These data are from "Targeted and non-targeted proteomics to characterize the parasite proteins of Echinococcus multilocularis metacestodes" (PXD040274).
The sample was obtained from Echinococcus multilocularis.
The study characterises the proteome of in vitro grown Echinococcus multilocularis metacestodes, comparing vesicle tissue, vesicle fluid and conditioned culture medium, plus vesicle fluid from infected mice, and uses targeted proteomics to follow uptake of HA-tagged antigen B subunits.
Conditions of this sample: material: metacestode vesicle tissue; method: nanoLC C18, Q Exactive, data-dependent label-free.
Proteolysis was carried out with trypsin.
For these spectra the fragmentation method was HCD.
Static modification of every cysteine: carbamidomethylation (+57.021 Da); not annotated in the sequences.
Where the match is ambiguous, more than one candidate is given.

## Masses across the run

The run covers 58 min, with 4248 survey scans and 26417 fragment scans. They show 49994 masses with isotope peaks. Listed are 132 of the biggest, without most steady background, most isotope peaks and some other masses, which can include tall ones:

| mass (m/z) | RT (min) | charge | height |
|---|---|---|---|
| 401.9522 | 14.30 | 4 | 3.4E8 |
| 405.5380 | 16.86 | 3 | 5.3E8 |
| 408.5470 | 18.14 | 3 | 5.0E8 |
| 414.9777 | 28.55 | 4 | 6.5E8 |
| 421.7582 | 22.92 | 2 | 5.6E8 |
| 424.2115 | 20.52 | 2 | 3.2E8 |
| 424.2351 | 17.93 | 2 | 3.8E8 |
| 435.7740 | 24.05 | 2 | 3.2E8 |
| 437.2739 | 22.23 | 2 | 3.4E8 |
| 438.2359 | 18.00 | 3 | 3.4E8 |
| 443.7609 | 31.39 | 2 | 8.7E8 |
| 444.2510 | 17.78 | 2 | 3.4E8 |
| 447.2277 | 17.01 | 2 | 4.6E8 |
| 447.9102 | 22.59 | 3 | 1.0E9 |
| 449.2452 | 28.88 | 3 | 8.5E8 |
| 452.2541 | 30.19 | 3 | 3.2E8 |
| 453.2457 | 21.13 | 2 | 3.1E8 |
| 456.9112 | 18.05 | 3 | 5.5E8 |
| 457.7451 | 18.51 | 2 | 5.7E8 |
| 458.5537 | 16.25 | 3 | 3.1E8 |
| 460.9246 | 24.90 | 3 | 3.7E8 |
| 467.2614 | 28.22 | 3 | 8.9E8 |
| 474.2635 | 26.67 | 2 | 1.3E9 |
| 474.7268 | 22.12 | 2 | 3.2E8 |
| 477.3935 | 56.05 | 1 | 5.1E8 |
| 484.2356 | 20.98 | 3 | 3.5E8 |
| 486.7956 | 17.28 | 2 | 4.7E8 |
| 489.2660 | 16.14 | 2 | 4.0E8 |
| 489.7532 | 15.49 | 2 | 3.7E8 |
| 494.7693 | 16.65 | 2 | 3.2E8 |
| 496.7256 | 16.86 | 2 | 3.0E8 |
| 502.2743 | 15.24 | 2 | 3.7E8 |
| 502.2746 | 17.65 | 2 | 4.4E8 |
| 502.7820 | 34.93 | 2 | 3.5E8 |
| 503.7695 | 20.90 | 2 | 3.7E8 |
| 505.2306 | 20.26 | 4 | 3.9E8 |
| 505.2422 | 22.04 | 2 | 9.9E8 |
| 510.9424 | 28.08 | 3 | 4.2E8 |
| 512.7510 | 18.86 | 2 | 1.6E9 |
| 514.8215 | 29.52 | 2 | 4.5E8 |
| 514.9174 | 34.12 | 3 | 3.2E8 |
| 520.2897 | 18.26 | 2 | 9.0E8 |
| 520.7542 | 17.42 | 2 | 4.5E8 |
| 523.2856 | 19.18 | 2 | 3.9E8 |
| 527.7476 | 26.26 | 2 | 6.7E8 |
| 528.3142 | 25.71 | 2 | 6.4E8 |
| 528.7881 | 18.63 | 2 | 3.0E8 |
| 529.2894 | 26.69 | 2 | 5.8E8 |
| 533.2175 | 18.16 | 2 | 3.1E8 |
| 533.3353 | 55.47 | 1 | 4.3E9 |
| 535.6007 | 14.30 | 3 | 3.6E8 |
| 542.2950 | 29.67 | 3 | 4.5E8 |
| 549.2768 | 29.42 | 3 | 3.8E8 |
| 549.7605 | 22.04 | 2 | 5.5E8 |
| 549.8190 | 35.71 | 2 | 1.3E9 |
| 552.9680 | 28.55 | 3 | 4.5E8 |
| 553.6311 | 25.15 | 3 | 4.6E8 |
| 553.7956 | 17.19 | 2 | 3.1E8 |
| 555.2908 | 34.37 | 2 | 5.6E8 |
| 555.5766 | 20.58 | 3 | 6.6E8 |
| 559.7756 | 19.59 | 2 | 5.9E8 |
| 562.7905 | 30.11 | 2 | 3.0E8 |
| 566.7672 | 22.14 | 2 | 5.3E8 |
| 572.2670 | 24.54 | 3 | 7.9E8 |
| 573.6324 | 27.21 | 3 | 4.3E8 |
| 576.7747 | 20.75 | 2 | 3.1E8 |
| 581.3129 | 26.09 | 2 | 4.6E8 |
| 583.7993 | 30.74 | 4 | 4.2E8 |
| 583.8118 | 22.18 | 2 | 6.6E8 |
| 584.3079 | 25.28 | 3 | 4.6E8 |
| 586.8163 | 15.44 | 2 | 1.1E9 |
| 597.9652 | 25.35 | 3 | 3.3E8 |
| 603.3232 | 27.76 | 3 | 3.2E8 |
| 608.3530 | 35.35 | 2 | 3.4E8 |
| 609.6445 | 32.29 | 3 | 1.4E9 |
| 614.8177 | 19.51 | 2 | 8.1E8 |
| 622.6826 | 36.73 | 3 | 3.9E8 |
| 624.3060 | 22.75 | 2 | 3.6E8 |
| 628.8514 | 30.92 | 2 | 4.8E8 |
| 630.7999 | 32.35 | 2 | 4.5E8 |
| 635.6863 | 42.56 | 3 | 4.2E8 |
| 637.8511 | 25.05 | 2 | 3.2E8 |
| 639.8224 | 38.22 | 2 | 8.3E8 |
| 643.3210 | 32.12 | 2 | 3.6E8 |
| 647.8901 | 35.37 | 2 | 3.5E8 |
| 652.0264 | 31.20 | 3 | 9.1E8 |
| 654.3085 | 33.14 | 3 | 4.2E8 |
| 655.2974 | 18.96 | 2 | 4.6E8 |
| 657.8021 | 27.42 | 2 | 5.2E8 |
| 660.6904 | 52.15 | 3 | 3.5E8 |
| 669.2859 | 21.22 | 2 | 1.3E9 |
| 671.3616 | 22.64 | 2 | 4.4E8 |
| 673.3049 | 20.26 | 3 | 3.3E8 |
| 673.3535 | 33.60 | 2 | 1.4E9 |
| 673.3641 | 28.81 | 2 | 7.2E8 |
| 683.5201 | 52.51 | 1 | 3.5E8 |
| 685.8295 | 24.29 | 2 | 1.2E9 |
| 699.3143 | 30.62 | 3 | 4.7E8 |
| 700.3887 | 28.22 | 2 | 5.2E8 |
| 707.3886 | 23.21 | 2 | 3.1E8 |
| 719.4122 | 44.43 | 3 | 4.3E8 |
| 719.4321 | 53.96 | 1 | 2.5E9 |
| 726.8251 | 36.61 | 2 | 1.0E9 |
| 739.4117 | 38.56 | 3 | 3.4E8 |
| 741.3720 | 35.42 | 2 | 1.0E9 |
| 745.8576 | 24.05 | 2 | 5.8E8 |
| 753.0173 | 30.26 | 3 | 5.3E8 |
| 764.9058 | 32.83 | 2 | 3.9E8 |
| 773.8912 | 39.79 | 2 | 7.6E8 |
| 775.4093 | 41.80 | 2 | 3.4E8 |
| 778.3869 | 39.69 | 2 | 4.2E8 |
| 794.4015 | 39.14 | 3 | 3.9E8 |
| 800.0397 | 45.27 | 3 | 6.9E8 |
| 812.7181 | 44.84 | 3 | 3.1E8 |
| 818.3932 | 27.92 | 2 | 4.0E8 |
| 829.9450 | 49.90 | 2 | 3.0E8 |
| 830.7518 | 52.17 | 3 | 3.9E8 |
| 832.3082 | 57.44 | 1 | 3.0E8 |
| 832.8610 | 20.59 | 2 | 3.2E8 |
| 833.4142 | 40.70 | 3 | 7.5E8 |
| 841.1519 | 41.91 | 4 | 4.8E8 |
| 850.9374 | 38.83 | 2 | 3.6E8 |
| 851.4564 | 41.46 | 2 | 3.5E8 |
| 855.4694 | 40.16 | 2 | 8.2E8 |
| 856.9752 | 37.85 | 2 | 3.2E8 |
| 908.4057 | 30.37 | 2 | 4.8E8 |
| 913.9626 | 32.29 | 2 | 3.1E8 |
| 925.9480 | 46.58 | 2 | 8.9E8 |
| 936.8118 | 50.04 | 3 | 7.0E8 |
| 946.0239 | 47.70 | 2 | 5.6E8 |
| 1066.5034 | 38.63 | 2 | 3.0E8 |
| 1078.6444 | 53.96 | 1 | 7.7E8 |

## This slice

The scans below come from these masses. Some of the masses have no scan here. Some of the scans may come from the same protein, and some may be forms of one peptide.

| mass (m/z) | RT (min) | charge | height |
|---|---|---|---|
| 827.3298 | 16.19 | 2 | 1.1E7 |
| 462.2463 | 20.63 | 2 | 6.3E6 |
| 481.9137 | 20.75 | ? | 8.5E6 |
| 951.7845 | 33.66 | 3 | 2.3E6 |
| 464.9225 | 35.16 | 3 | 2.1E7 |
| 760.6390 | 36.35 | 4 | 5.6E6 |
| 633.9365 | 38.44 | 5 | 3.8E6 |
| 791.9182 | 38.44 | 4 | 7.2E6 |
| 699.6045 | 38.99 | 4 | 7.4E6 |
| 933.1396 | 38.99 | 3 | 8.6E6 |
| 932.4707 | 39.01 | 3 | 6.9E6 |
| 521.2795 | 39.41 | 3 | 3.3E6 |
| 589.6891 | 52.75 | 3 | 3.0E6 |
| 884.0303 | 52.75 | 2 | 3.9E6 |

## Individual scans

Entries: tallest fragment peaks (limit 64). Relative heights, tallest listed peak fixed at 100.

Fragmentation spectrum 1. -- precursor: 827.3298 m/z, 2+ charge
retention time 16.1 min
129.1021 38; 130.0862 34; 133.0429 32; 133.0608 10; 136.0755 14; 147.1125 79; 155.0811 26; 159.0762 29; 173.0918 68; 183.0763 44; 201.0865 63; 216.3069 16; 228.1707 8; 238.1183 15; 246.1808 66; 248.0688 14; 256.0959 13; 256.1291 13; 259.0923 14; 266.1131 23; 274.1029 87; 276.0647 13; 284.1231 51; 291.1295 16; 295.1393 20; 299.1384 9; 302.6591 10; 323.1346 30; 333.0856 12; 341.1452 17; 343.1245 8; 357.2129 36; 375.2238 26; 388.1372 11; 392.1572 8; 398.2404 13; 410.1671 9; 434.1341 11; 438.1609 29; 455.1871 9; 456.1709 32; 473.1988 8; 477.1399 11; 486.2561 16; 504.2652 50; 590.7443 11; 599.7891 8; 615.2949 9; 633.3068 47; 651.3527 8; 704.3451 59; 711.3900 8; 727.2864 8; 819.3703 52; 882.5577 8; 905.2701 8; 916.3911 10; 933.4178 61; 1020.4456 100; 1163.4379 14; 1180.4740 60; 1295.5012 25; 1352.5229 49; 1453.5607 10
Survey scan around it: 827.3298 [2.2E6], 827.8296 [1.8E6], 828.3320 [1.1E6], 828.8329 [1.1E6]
Hits:
1) EATGDCSNDAEEEVK (prob. 0.99)
Peak assignments:
m/z 1020.4456: y9
m/z 274.1029: int TGD
m/z 147.1125: y1
m/z 173.0918: a2
m/z 246.1808: y2
m/z 201.0865: b2
m/z 933.4178: y8
m/z 1180.4740: y10
m/z 704.3451: y6
m/z 819.3703: y7
m/z 284.1231: b3-H2O
m/z 504.2652: y4
m/z 1352.5229: y12
m/z 633.3068: y5
m/z 183.0763: b2-H2O
m/z 129.1021: y1-H2O
m/z 357.2129: y3-H2O
m/z 130.0862: y1-NH3
m/z 133.0429: immonium C(cam)
m/z 456.1709: b5-H2O
m/z 159.0762: int TG
m/z 375.2238: y3
m/z 1295.5012: y11
m/z 341.1452: b4-H2O
m/z 486.2561: y4-H2O
m/z 259.0923: int EE
m/z 248.0688: int CS
m/z 276.0647: int DC
m/z 333.0856: int GDC
m/z 590.7443: y10++
m/z 477.1399: int DCSN
m/z 434.1341: int TGDC
m/z 388.1372: int EEE
m/z 916.3911: y8-NH3
m/z 1453.5607: y13
m/z 615.2949: y5-H2O
m/z 228.1707: y2-H2O
m/z 727.2864: y13++

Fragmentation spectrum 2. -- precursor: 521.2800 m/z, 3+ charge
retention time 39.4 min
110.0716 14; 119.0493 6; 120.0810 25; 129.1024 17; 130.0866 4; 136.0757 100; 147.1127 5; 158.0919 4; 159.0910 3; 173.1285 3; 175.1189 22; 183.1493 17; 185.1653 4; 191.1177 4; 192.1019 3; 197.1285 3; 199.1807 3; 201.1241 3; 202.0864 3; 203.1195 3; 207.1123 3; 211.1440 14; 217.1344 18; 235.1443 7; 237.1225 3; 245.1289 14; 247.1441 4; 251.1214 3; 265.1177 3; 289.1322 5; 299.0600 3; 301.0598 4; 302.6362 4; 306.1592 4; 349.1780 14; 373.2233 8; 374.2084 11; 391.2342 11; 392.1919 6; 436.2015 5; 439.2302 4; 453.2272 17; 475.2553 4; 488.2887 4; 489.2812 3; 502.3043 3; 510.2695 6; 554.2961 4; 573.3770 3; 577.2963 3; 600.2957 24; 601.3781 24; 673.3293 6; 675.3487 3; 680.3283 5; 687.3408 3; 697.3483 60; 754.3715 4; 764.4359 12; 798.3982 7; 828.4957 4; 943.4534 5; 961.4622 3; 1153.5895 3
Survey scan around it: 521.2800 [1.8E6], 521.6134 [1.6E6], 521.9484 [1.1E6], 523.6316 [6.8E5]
Hits:
1) KYVPLYTPFFMR (prob. 0.99)
Peak assignments:
m/z 136.0757: immonium Y
m/z 697.3483: y5
m/z 120.0810: immonium F
m/z 600.2957: y4
m/z 175.1189: y1
m/z 217.1344: int PF-CO
m/z 183.1493: int PL-CO
m/z 453.2272: y3
m/z 349.1780: y5++
m/z 211.1440: int PL
m/z 245.1289: int PF
m/z 764.4359: b6
m/z 374.2084: b3-NH3
m/z 391.2342: b3
m/z 373.2233: b3-H2O
m/z 798.3982: y6
m/z 943.4534: y7-H2O
m/z 436.2015: y3-NH3
m/z 289.1322: y2-NH3
m/z 680.3283: y5-NH3
m/z 306.1592: y2
m/z 488.2887: b4
m/z 158.0919: y1-NH3
m/z 475.2553: int PLYT
m/z 237.1225: int YT-CO
m/z 265.1177: int YT
m/z 961.4622: y7
m/z 1153.5895: y9-H2O
m/z 577.2963: y9-H2O++
m/z 197.1285: int VP

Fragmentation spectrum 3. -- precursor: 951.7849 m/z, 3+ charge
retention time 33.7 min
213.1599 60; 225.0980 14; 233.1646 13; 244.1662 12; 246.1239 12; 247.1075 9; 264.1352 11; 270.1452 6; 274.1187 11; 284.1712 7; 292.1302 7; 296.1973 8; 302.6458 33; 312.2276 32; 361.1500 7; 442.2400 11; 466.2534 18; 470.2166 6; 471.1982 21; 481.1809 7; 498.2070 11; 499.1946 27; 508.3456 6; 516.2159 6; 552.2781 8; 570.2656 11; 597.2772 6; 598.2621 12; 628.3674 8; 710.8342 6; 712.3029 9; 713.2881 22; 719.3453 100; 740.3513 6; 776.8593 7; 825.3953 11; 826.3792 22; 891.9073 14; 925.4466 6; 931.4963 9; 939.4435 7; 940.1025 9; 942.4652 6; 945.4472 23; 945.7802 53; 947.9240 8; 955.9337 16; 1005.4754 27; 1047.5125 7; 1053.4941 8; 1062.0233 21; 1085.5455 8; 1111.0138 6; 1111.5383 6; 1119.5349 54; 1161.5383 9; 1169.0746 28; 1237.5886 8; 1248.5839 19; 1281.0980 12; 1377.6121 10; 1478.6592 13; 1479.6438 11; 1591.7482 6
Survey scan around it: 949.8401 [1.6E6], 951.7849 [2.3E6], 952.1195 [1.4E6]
Hits:
1) QYSHVDLVQMVDGYNGDRGTAISGNR via the M+1 peak (prob. 0.99)
Peak assignments:
m/z 719.3453: y14++
m/z 213.1599: int LV
m/z 1119.5349: y21++
m/z 945.7802: precursor-NH3+++
m/z 1169.0746: y22++
m/z 1005.4754: y19++
m/z 499.1946: b4-NH3
m/z 945.4472: precursor-H2O+++
m/z 826.3792: y16++
m/z 713.2881: b6-NH3
m/z 1062.0233: y20++
m/z 466.2534: y9++
m/z 955.9337: y18++
m/z 891.9073: y17++
m/z 225.0980: int SH
m/z 1281.0980: y24++
m/z 598.2621: b5-NH3
m/z 274.1187: b2-H2O
m/z 264.1352: a2
m/z 825.3953: b7-H2O
m/z 498.2070: b4-H2O
m/z 712.3029: b6-H2O
m/z 931.4963: y9
m/z 1053.4941: b9-NH3
m/z 552.2781: y11++
m/z 1085.5455: y11-H2O
m/z 1237.5886: y23++
m/z 361.1500: b3-H2O
m/z 292.1302: b2
m/z 776.8593: y15++
m/z 925.4466: b8-NH3
m/z 597.2772: b5-H2O
m/z 710.8342: y14-NH3++
m/z 1111.0138: y21-NH3++
m/z 516.2159: b4
m/z 942.4652: b8

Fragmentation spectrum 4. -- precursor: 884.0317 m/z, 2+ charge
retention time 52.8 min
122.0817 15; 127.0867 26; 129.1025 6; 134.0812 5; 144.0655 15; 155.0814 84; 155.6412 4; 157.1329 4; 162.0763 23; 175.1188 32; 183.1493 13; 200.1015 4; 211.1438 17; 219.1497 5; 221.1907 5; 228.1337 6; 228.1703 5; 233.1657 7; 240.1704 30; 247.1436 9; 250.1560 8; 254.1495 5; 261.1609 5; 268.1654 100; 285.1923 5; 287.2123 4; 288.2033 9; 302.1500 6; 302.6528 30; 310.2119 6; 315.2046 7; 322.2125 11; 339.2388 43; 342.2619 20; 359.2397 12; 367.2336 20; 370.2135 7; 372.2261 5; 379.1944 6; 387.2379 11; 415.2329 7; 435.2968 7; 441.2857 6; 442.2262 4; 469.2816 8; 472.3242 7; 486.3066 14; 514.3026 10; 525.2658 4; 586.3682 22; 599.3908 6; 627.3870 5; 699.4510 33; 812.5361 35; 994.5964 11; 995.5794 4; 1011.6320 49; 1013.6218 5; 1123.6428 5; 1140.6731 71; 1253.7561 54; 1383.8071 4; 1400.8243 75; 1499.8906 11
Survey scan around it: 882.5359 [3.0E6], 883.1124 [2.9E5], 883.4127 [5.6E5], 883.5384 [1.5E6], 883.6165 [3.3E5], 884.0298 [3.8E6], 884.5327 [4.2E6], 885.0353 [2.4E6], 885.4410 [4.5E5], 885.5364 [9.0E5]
Hits:
1) GPLVFLEQAIINLALR (prob. 0.99)
Peak assignments:
m/z 268.1654: b3
m/z 155.0814: b2
m/z 1400.8243: y12
m/z 1140.6731: y10
m/z 1253.7561: y11
m/z 1011.6320: y9
m/z 339.2388: a4
m/z 812.5361: y7
m/z 699.4510: y6
m/z 175.1188: y1
m/z 240.1704: a3
m/z 127.0867: a2
m/z 586.3682: y5
m/z 367.2336: b4
m/z 211.1438: int PL
m/z 486.3066: a5
m/z 183.1493: int PL-CO
m/z 359.2397: y3
m/z 994.5964: y9-NH3
m/z 1499.8906: y13
m/z 514.3026: b5
m/z 247.1436: int VF
m/z 288.2033: y2
m/z 250.1560: b3-H2O
m/z 472.3242: y4
m/z 233.1657: int FL-CO
m/z 310.2119: int PLV
m/z 228.1337: int IN
m/z 599.3908: a6
m/z 261.1609: int FL
m/z 219.1497: int VF-CO
m/z 627.3870: b6
m/z 1123.6428: y10-NH3
m/z 442.2262: int LEQA
m/z 200.1015: int QA
m/z 1383.8071: y12-NH3

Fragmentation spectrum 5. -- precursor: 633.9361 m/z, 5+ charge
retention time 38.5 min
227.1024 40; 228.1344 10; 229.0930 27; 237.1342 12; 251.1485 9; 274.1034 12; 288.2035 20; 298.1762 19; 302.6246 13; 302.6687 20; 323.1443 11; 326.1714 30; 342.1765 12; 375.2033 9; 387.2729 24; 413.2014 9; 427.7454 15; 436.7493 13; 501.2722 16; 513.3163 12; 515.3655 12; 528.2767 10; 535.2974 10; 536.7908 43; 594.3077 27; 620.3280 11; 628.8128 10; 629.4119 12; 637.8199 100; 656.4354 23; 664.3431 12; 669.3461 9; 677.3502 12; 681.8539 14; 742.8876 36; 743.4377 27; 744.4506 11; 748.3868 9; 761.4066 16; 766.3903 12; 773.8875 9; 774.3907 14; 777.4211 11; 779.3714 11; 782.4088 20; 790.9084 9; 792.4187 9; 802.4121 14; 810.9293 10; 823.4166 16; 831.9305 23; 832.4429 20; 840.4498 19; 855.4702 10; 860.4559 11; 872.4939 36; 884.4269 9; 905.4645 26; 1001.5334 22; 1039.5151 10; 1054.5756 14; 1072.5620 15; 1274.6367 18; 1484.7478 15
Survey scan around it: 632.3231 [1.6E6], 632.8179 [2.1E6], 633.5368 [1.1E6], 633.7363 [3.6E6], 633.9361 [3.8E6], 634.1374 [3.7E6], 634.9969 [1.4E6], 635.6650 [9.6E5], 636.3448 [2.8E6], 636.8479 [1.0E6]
Hits:
1) NNLVHEIGNILHPEVPISDAEENNKVIR via the M+2 peak (prob. 0.99)
Peak assignments:
m/z 637.8199: y11++
m/z 536.7908: y9++
m/z 227.1024: int PE
m/z 742.8876: y13++
m/z 872.4939: y7
m/z 326.1714: int PEV
m/z 743.4377: y6
m/z 594.3077: y10++
m/z 229.0930: b2
m/z 905.4645: y16++
m/z 387.2729: y3
m/z 831.9305: b15-NH3++
m/z 1001.5334: y8
m/z 782.4088: b14-NH3++
m/z 288.2035: y2
m/z 298.1762: int PIS
m/z 840.4498: b15++
m/z 1274.6367: y11
m/z 501.2722: y8++
m/z 1484.7478: y13
m/z 427.7454: y7-H2O++
m/z 1072.5620: y9
m/z 802.4121: b7-H2O
m/z 1054.5756: y9-H2O
m/z 436.7493: y7++
m/z 274.1034: int SDA
m/z 237.1342: int VH
m/z 629.4119: y5
m/z 342.1765: b3
m/z 515.3655: y4
m/z 228.1344: int NL
m/z 528.2767: y9-NH3++
m/z 628.8128: y11-H2O++
m/z 855.4702: y7-NH3
m/z 251.1485: int LH
m/z 669.3461: b12-NH3++
m/z 790.9084: b14++
m/z 413.2014: int PISD
m/z 792.4187: y14++

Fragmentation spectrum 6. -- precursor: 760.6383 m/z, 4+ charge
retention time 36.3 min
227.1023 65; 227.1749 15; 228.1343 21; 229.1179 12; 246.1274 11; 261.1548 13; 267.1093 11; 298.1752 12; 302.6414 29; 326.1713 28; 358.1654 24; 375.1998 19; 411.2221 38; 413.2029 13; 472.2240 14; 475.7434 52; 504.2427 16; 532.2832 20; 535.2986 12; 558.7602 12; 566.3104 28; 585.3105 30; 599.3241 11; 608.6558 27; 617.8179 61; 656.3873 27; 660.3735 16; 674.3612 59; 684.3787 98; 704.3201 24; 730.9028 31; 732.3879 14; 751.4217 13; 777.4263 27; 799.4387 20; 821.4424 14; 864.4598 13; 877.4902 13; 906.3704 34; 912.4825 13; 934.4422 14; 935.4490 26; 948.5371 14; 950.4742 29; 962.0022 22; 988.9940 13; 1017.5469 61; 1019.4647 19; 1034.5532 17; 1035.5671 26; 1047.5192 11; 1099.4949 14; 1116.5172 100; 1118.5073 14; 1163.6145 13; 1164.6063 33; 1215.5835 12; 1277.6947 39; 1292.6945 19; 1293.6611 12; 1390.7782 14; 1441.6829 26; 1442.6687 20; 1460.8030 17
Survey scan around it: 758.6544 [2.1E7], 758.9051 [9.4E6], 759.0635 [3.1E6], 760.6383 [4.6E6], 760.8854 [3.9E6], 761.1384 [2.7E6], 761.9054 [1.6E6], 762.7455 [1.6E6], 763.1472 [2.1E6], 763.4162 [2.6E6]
Hits:
1) SRNNLVHEIGNILHPEVPISDAEENNK via the M+1 peak (prob. 0.99)
Peak assignments:
m/z 1116.5172: y10
m/z 684.3787: b6
m/z 227.1023: int PE
m/z 617.8179: b11++
m/z 674.3612: b12++
m/z 475.7434: b8++
m/z 411.2221: b7++
m/z 906.3704: y8
m/z 730.9028: b13++
m/z 585.3105: b5
m/z 950.4742: b8
m/z 326.1713: int PEV
m/z 608.6558: b16+++
m/z 656.3873: a6
m/z 1441.6829: y13
m/z 704.3201: y6
m/z 962.0022: b17++
m/z 228.1343: int NL
m/z 532.2832: b9++
m/z 799.4387: b14++
m/z 375.1998: y3
m/z 1019.4647: y9
m/z 1460.8030: b13
m/z 504.2427: y4
m/z 227.1749: int IL
m/z 821.4424: b7
m/z 1099.4949: y10-NH3
m/z 472.2240: b4
m/z 912.4825: b16++
m/z 261.1548: y2
m/z 413.2029: int PISD
m/z 1215.5835: y11
m/z 229.1179: int EV
m/z 298.1752: int PIS
m/z 558.7602: y10++
m/z 267.1093: int HE

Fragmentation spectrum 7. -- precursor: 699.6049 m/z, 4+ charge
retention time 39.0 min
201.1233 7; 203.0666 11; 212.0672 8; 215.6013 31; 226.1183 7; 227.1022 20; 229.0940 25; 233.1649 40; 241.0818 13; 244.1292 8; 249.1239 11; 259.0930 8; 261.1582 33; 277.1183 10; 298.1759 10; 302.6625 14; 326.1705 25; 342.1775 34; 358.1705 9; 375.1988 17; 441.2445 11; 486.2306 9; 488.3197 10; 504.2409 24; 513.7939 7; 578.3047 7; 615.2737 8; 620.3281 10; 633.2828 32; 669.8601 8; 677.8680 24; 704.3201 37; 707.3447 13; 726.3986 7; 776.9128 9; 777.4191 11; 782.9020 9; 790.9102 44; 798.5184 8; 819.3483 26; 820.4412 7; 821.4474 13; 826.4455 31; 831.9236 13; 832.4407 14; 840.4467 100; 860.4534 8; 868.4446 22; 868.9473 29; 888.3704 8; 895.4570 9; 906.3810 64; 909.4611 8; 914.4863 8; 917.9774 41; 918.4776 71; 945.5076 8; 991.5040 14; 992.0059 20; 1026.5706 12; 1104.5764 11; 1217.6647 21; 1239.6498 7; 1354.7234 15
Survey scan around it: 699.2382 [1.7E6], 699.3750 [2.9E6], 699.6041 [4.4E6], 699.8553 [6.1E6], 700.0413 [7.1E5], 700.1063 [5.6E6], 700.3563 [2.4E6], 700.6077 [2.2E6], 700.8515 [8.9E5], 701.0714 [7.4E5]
Hits:
1) NNLVHEIGNILHPEVPISDAEENNK (prob. 0.99)
Peak assignments:
m/z 840.4467: b15++
m/z 906.3810: y8
m/z 790.9102: b14++
m/z 704.3201: y6
m/z 342.1775: b3
m/z 261.1582: y2
m/z 633.2828: y5
m/z 819.3483: y7
m/z 326.1705: int PEV
m/z 229.0940: b2
m/z 504.2409: y4
m/z 677.8680: b12++
m/z 1217.6647: b11
m/z 227.1022: int PE
m/z 375.1988: y3
m/z 1354.7234: b12
m/z 991.5040: b9
m/z 241.0818: int EE-H2O
m/z 831.9236: b15-NH3++
m/z 707.3447: b6
m/z 203.0666: int SD
m/z 1104.5764: b10
m/z 441.2445: b4
m/z 298.1759: int PIS
m/z 358.1705: y3-NH3
m/z 486.2306: y4-H2O
m/z 259.0930: int EE
m/z 615.2737: y5-H2O
m/z 945.5076: b17++
m/z 244.1292: y2-NH3
m/z 212.0672: b2-NH3
m/z 888.3704: y8-H2O
m/z 820.4412: b7
m/z 726.3986: b13++
m/z 201.1233: int IS
m/z 578.3047: b5

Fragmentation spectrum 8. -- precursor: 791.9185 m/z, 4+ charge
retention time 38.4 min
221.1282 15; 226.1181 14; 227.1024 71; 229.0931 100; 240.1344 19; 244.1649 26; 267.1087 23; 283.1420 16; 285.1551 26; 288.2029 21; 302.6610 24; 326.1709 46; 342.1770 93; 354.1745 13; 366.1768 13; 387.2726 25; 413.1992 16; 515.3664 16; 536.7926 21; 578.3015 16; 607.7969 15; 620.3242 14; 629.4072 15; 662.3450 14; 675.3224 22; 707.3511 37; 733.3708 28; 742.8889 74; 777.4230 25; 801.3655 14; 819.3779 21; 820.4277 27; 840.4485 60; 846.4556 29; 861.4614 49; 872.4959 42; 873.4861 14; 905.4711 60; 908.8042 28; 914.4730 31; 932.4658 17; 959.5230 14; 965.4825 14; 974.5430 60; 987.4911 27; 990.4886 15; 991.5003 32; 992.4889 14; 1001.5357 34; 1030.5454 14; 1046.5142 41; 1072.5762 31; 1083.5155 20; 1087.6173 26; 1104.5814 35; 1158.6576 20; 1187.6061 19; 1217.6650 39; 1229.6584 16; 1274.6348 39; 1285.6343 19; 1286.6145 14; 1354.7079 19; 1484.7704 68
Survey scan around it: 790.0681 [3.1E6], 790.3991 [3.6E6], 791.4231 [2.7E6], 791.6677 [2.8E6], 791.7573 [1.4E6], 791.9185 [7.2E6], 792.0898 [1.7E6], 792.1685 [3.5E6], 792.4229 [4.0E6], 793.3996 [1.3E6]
Hits:
1) NNLVHEIGNILHPEVPISDAEENNKVIR via the M+1 peak (prob. 0.99)
Peak assignments:
m/z 229.0931: b2
m/z 342.1770: b3
m/z 742.8889: y13++
m/z 227.1024: int PE
m/z 1484.7704: y13
m/z 905.4711: y16++
m/z 840.4485: b15++
m/z 326.1709: int PEV
m/z 872.4959: y7
m/z 1217.6650: b11
m/z 1274.6348: y11
m/z 707.3511: b6
m/z 1104.5814: b10
m/z 1001.5357: y8
m/z 991.5003: b9
m/z 1072.5762: y9
m/z 820.4277: b7
m/z 285.1551: int IGN
m/z 387.2726: y3
m/z 267.1087: int HE
m/z 536.7926: y9++
m/z 288.2029: y2
m/z 1187.6061: y10
m/z 515.3664: y4
m/z 578.3015: b5
m/z 629.4072: y5
m/z 965.4825: y17-NH3++
m/z 1030.5454: y18++
m/z 354.1745: b6++
m/z 366.1768: int VHE

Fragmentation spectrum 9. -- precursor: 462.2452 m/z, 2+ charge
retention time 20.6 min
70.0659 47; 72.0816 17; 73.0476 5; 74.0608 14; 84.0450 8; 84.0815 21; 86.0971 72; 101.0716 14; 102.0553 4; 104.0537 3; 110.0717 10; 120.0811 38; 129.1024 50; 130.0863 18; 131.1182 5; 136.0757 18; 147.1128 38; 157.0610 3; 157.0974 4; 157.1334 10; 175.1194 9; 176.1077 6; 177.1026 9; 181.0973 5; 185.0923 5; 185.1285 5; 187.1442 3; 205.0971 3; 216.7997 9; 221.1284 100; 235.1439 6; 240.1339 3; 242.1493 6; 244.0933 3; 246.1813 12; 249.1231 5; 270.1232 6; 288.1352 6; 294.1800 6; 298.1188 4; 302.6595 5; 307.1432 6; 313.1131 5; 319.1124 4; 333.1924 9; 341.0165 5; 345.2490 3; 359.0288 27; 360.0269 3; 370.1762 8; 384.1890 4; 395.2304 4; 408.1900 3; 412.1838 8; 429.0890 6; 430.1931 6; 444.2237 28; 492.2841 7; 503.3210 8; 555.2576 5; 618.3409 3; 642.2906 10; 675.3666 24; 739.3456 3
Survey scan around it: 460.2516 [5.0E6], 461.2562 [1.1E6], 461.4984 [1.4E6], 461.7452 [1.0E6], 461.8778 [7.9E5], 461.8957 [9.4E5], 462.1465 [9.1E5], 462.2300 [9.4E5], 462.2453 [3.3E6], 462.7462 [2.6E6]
Hits:
1) TFGDASVVK (prob. 0.99)
Peak assignments:
m/z 221.1284: a2
m/z 129.1024: y1-H2O
m/z 120.0811: immonium F
m/z 147.1128: y1
m/z 675.3666: y7
m/z 84.0815: immonium K-NH3
m/z 130.0863: y1-NH3
m/z 72.0816: immonium V
m/z 74.0608: a1
m/z 246.1813: y2
m/z 503.3210: y5
m/z 288.1352: b3-H2O
m/z 249.1231: b2
m/z 345.2490: y3
m/z 618.3409: y6
m/z 244.0933: int GDA
Likely co-fragmented peptide: LAPSFTCK, 2+, precursor 462.24. Ions: b2 185.1285, y2 307.1432, y3 408.1900, y4 555.2576, y5 642.2906, y6 739.3456

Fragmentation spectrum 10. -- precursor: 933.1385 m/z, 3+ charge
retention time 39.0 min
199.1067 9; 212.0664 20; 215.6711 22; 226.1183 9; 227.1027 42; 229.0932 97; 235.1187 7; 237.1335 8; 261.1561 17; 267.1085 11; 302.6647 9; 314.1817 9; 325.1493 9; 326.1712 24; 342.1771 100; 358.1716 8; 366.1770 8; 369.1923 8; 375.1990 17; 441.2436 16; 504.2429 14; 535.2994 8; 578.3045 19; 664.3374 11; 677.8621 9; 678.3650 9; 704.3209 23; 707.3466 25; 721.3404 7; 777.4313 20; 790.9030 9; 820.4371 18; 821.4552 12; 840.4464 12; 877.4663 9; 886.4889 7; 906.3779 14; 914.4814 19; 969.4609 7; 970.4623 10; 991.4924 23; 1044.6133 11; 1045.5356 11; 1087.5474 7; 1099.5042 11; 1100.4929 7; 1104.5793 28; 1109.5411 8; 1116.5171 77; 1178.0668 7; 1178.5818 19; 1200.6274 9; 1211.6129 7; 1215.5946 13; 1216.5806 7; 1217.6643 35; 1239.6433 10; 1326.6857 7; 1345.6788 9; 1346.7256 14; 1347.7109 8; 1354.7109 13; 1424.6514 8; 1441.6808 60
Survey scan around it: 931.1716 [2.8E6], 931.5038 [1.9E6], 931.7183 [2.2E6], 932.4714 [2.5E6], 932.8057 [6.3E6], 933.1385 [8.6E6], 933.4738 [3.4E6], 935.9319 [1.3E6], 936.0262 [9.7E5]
Hits:
1) NNLVHEIGNILHPEVPISDAEENNK via the M+2 peak (prob. 0.99)
Peak assignments:
m/z 342.1771: b3
m/z 229.0932: b2
m/z 1116.5171: y10
m/z 1441.6808: y13
m/z 227.1027: int PE
m/z 1217.6643: b11
m/z 1104.5793: b10
m/z 707.3466: b6
m/z 326.1712: int PEV
m/z 704.3209: y6
m/z 991.4924: b9
m/z 212.0664: b2-NH3
m/z 578.3045: b5
m/z 820.4371: b7
m/z 375.1990: y3
m/z 261.1561: y2
m/z 441.2436: b4
m/z 504.2429: y4
m/z 906.3779: y8
m/z 1354.7109: b12
m/z 1215.5946: y11
m/z 840.4464: b15++
m/z 267.1085: int HE
m/z 1099.5042: y10-NH3
m/z 678.3650: b12++ iso1
m/z 314.1817: a3
m/z 1200.6274: b11-NH3
m/z 199.1067: int PE-CO
m/z 790.9030: b14++
m/z 677.8621: b12++
m/z 325.1493: b3-NH3
m/z 1424.6514: y13-NH3
m/z 358.1716: y3-NH3
m/z 237.1335: int VH
m/z 1109.5411: y20++
m/z 366.1770: int VHE
m/z 1087.5474: b10-NH3
m/z 1178.0668: y21++
m/z 235.1187: int HP
m/z 721.3404: y13++

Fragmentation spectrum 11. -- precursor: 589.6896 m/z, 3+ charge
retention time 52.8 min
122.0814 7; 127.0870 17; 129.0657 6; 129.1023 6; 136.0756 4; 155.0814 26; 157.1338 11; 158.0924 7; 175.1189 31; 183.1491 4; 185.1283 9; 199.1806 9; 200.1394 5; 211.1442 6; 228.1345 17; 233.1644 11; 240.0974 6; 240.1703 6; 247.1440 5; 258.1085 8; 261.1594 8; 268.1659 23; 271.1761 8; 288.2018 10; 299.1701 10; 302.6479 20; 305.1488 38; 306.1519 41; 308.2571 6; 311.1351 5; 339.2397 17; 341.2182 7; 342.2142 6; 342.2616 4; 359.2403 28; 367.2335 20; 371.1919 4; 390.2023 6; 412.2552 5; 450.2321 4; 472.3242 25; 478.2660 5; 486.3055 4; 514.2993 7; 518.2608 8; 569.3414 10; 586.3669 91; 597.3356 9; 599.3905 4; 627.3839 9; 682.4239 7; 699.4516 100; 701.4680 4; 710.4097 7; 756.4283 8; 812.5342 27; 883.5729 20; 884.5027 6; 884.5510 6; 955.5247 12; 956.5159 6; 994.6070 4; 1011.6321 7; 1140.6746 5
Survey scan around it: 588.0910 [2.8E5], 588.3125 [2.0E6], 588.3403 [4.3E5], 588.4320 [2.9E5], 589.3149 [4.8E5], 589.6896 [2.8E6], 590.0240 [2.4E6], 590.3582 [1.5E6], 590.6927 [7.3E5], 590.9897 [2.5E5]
Same neutral mass as scan 4, at another charge and at about the same time. Recurring here: scan 4's y2, y3, y4, y5, y6, y7, y9 and y10.
Hits:
1) GPLVFLEQAIINLALR (prob. 0.99)
Peak assignments:
m/z 699.4516: y6
m/z 586.3669: y5
m/z 175.1189: y1
m/z 359.2403: y3
m/z 812.5342: y7
m/z 155.0814: b2
m/z 472.3242: y4
m/z 268.1659: b3
m/z 883.5729: y8
m/z 367.2335: b4
m/z 339.2397: a4
m/z 127.0870: a2
m/z 228.1345: int IN
m/z 955.5247: b9
m/z 157.1338: int AI-CO
m/z 233.1644: int FL-CO
m/z 288.2018: y2
m/z 299.1701: int NLA
m/z 569.3414: y5-NH3
m/z 627.3839: b6
m/z 185.1283: int AI
m/z 258.1085: int EQ
m/z 756.4283: b7
m/z 271.1761: y2-NH3
m/z 518.2608: int FLEQ
m/z 261.1594: int FL
m/z 514.2993: b5
m/z 682.4239: y6-NH3
m/z 158.0924: y1-NH3
m/z 341.2182: int IIN
m/z 1011.6321: y9
m/z 211.1442: int PL
m/z 342.2142: y3-NH3
m/z 390.2023: int FLE
m/z 240.1703: a3
m/z 240.0974: int EQ-H2O
m/z 247.1440: int VF
m/z 200.1394: int IN-CO
m/z 412.2552: int AIIN
m/z 1140.6746: y10
m/z 486.3055: a5
m/z 183.1491: int PL-CO
m/z 371.1919: int LEQ
m/z 599.3905: a6
m/z 994.6070: y9-NH3

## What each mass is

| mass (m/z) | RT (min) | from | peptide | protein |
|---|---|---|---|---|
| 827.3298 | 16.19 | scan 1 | EATGDCSNDAEEEVK | serine--tRNA ligase (A0A068XUU2) |
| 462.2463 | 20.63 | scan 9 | TFGDASVVK | serine--tRNA ligase (A0A068XUU2) |
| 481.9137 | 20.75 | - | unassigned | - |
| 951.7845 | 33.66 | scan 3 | QYSHVDLVQMVDGYNGDRGTAISGNR via the M+1 peak | serine--tRNA ligase (A0A068XUU2) |
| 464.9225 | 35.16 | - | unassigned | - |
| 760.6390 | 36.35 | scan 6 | SRNNLVHEIGNILHPEVPISDAEENNK via the M+1 peak | serine--tRNA ligase (A0A068XUU2) |
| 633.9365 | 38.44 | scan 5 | NNLVHEIGNILHPEVPISDAEENNKVIR via the M+2 peak | serine--tRNA ligase (A0A068XUU2) |
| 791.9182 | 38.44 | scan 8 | NNLVHEIGNILHPEVPISDAEENNKVIR via the M+1 peak | serine--tRNA ligase (A0A068XUU2) |
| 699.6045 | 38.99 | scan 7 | NNLVHEIGNILHPEVPISDAEENNK | serine--tRNA ligase (A0A068XUU2) |
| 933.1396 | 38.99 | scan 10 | NNLVHEIGNILHPEVPISDAEENNK via the M+2 peak | serine--tRNA ligase (A0A068XUU2) |
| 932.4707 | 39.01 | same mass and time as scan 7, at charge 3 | NNLVHEIGNILHPEVPISDAEENNK | serine--tRNA ligase (A0A068XUU2) |
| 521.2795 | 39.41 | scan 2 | KYVPLYTPFFMR | serine--tRNA ligase (A0A068XUU2) |
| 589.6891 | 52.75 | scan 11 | GPLVFLEQAIINLALR | serine--tRNA ligase (A0A068XUU2) |
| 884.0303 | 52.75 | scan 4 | GPLVFLEQAIINLALR | serine--tRNA ligase (A0A068XUU2) |

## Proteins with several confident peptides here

- Scans 1, 2, 3, 4, 5, 6, 7, 8, 9, 10 and 11: 8 peptides of serine--tRNA ligase (EmuJ_001197300, A0A068XUU2). These scans cover residues 128-192, 198-213, 219-230 and 255-269 of its 569 residues.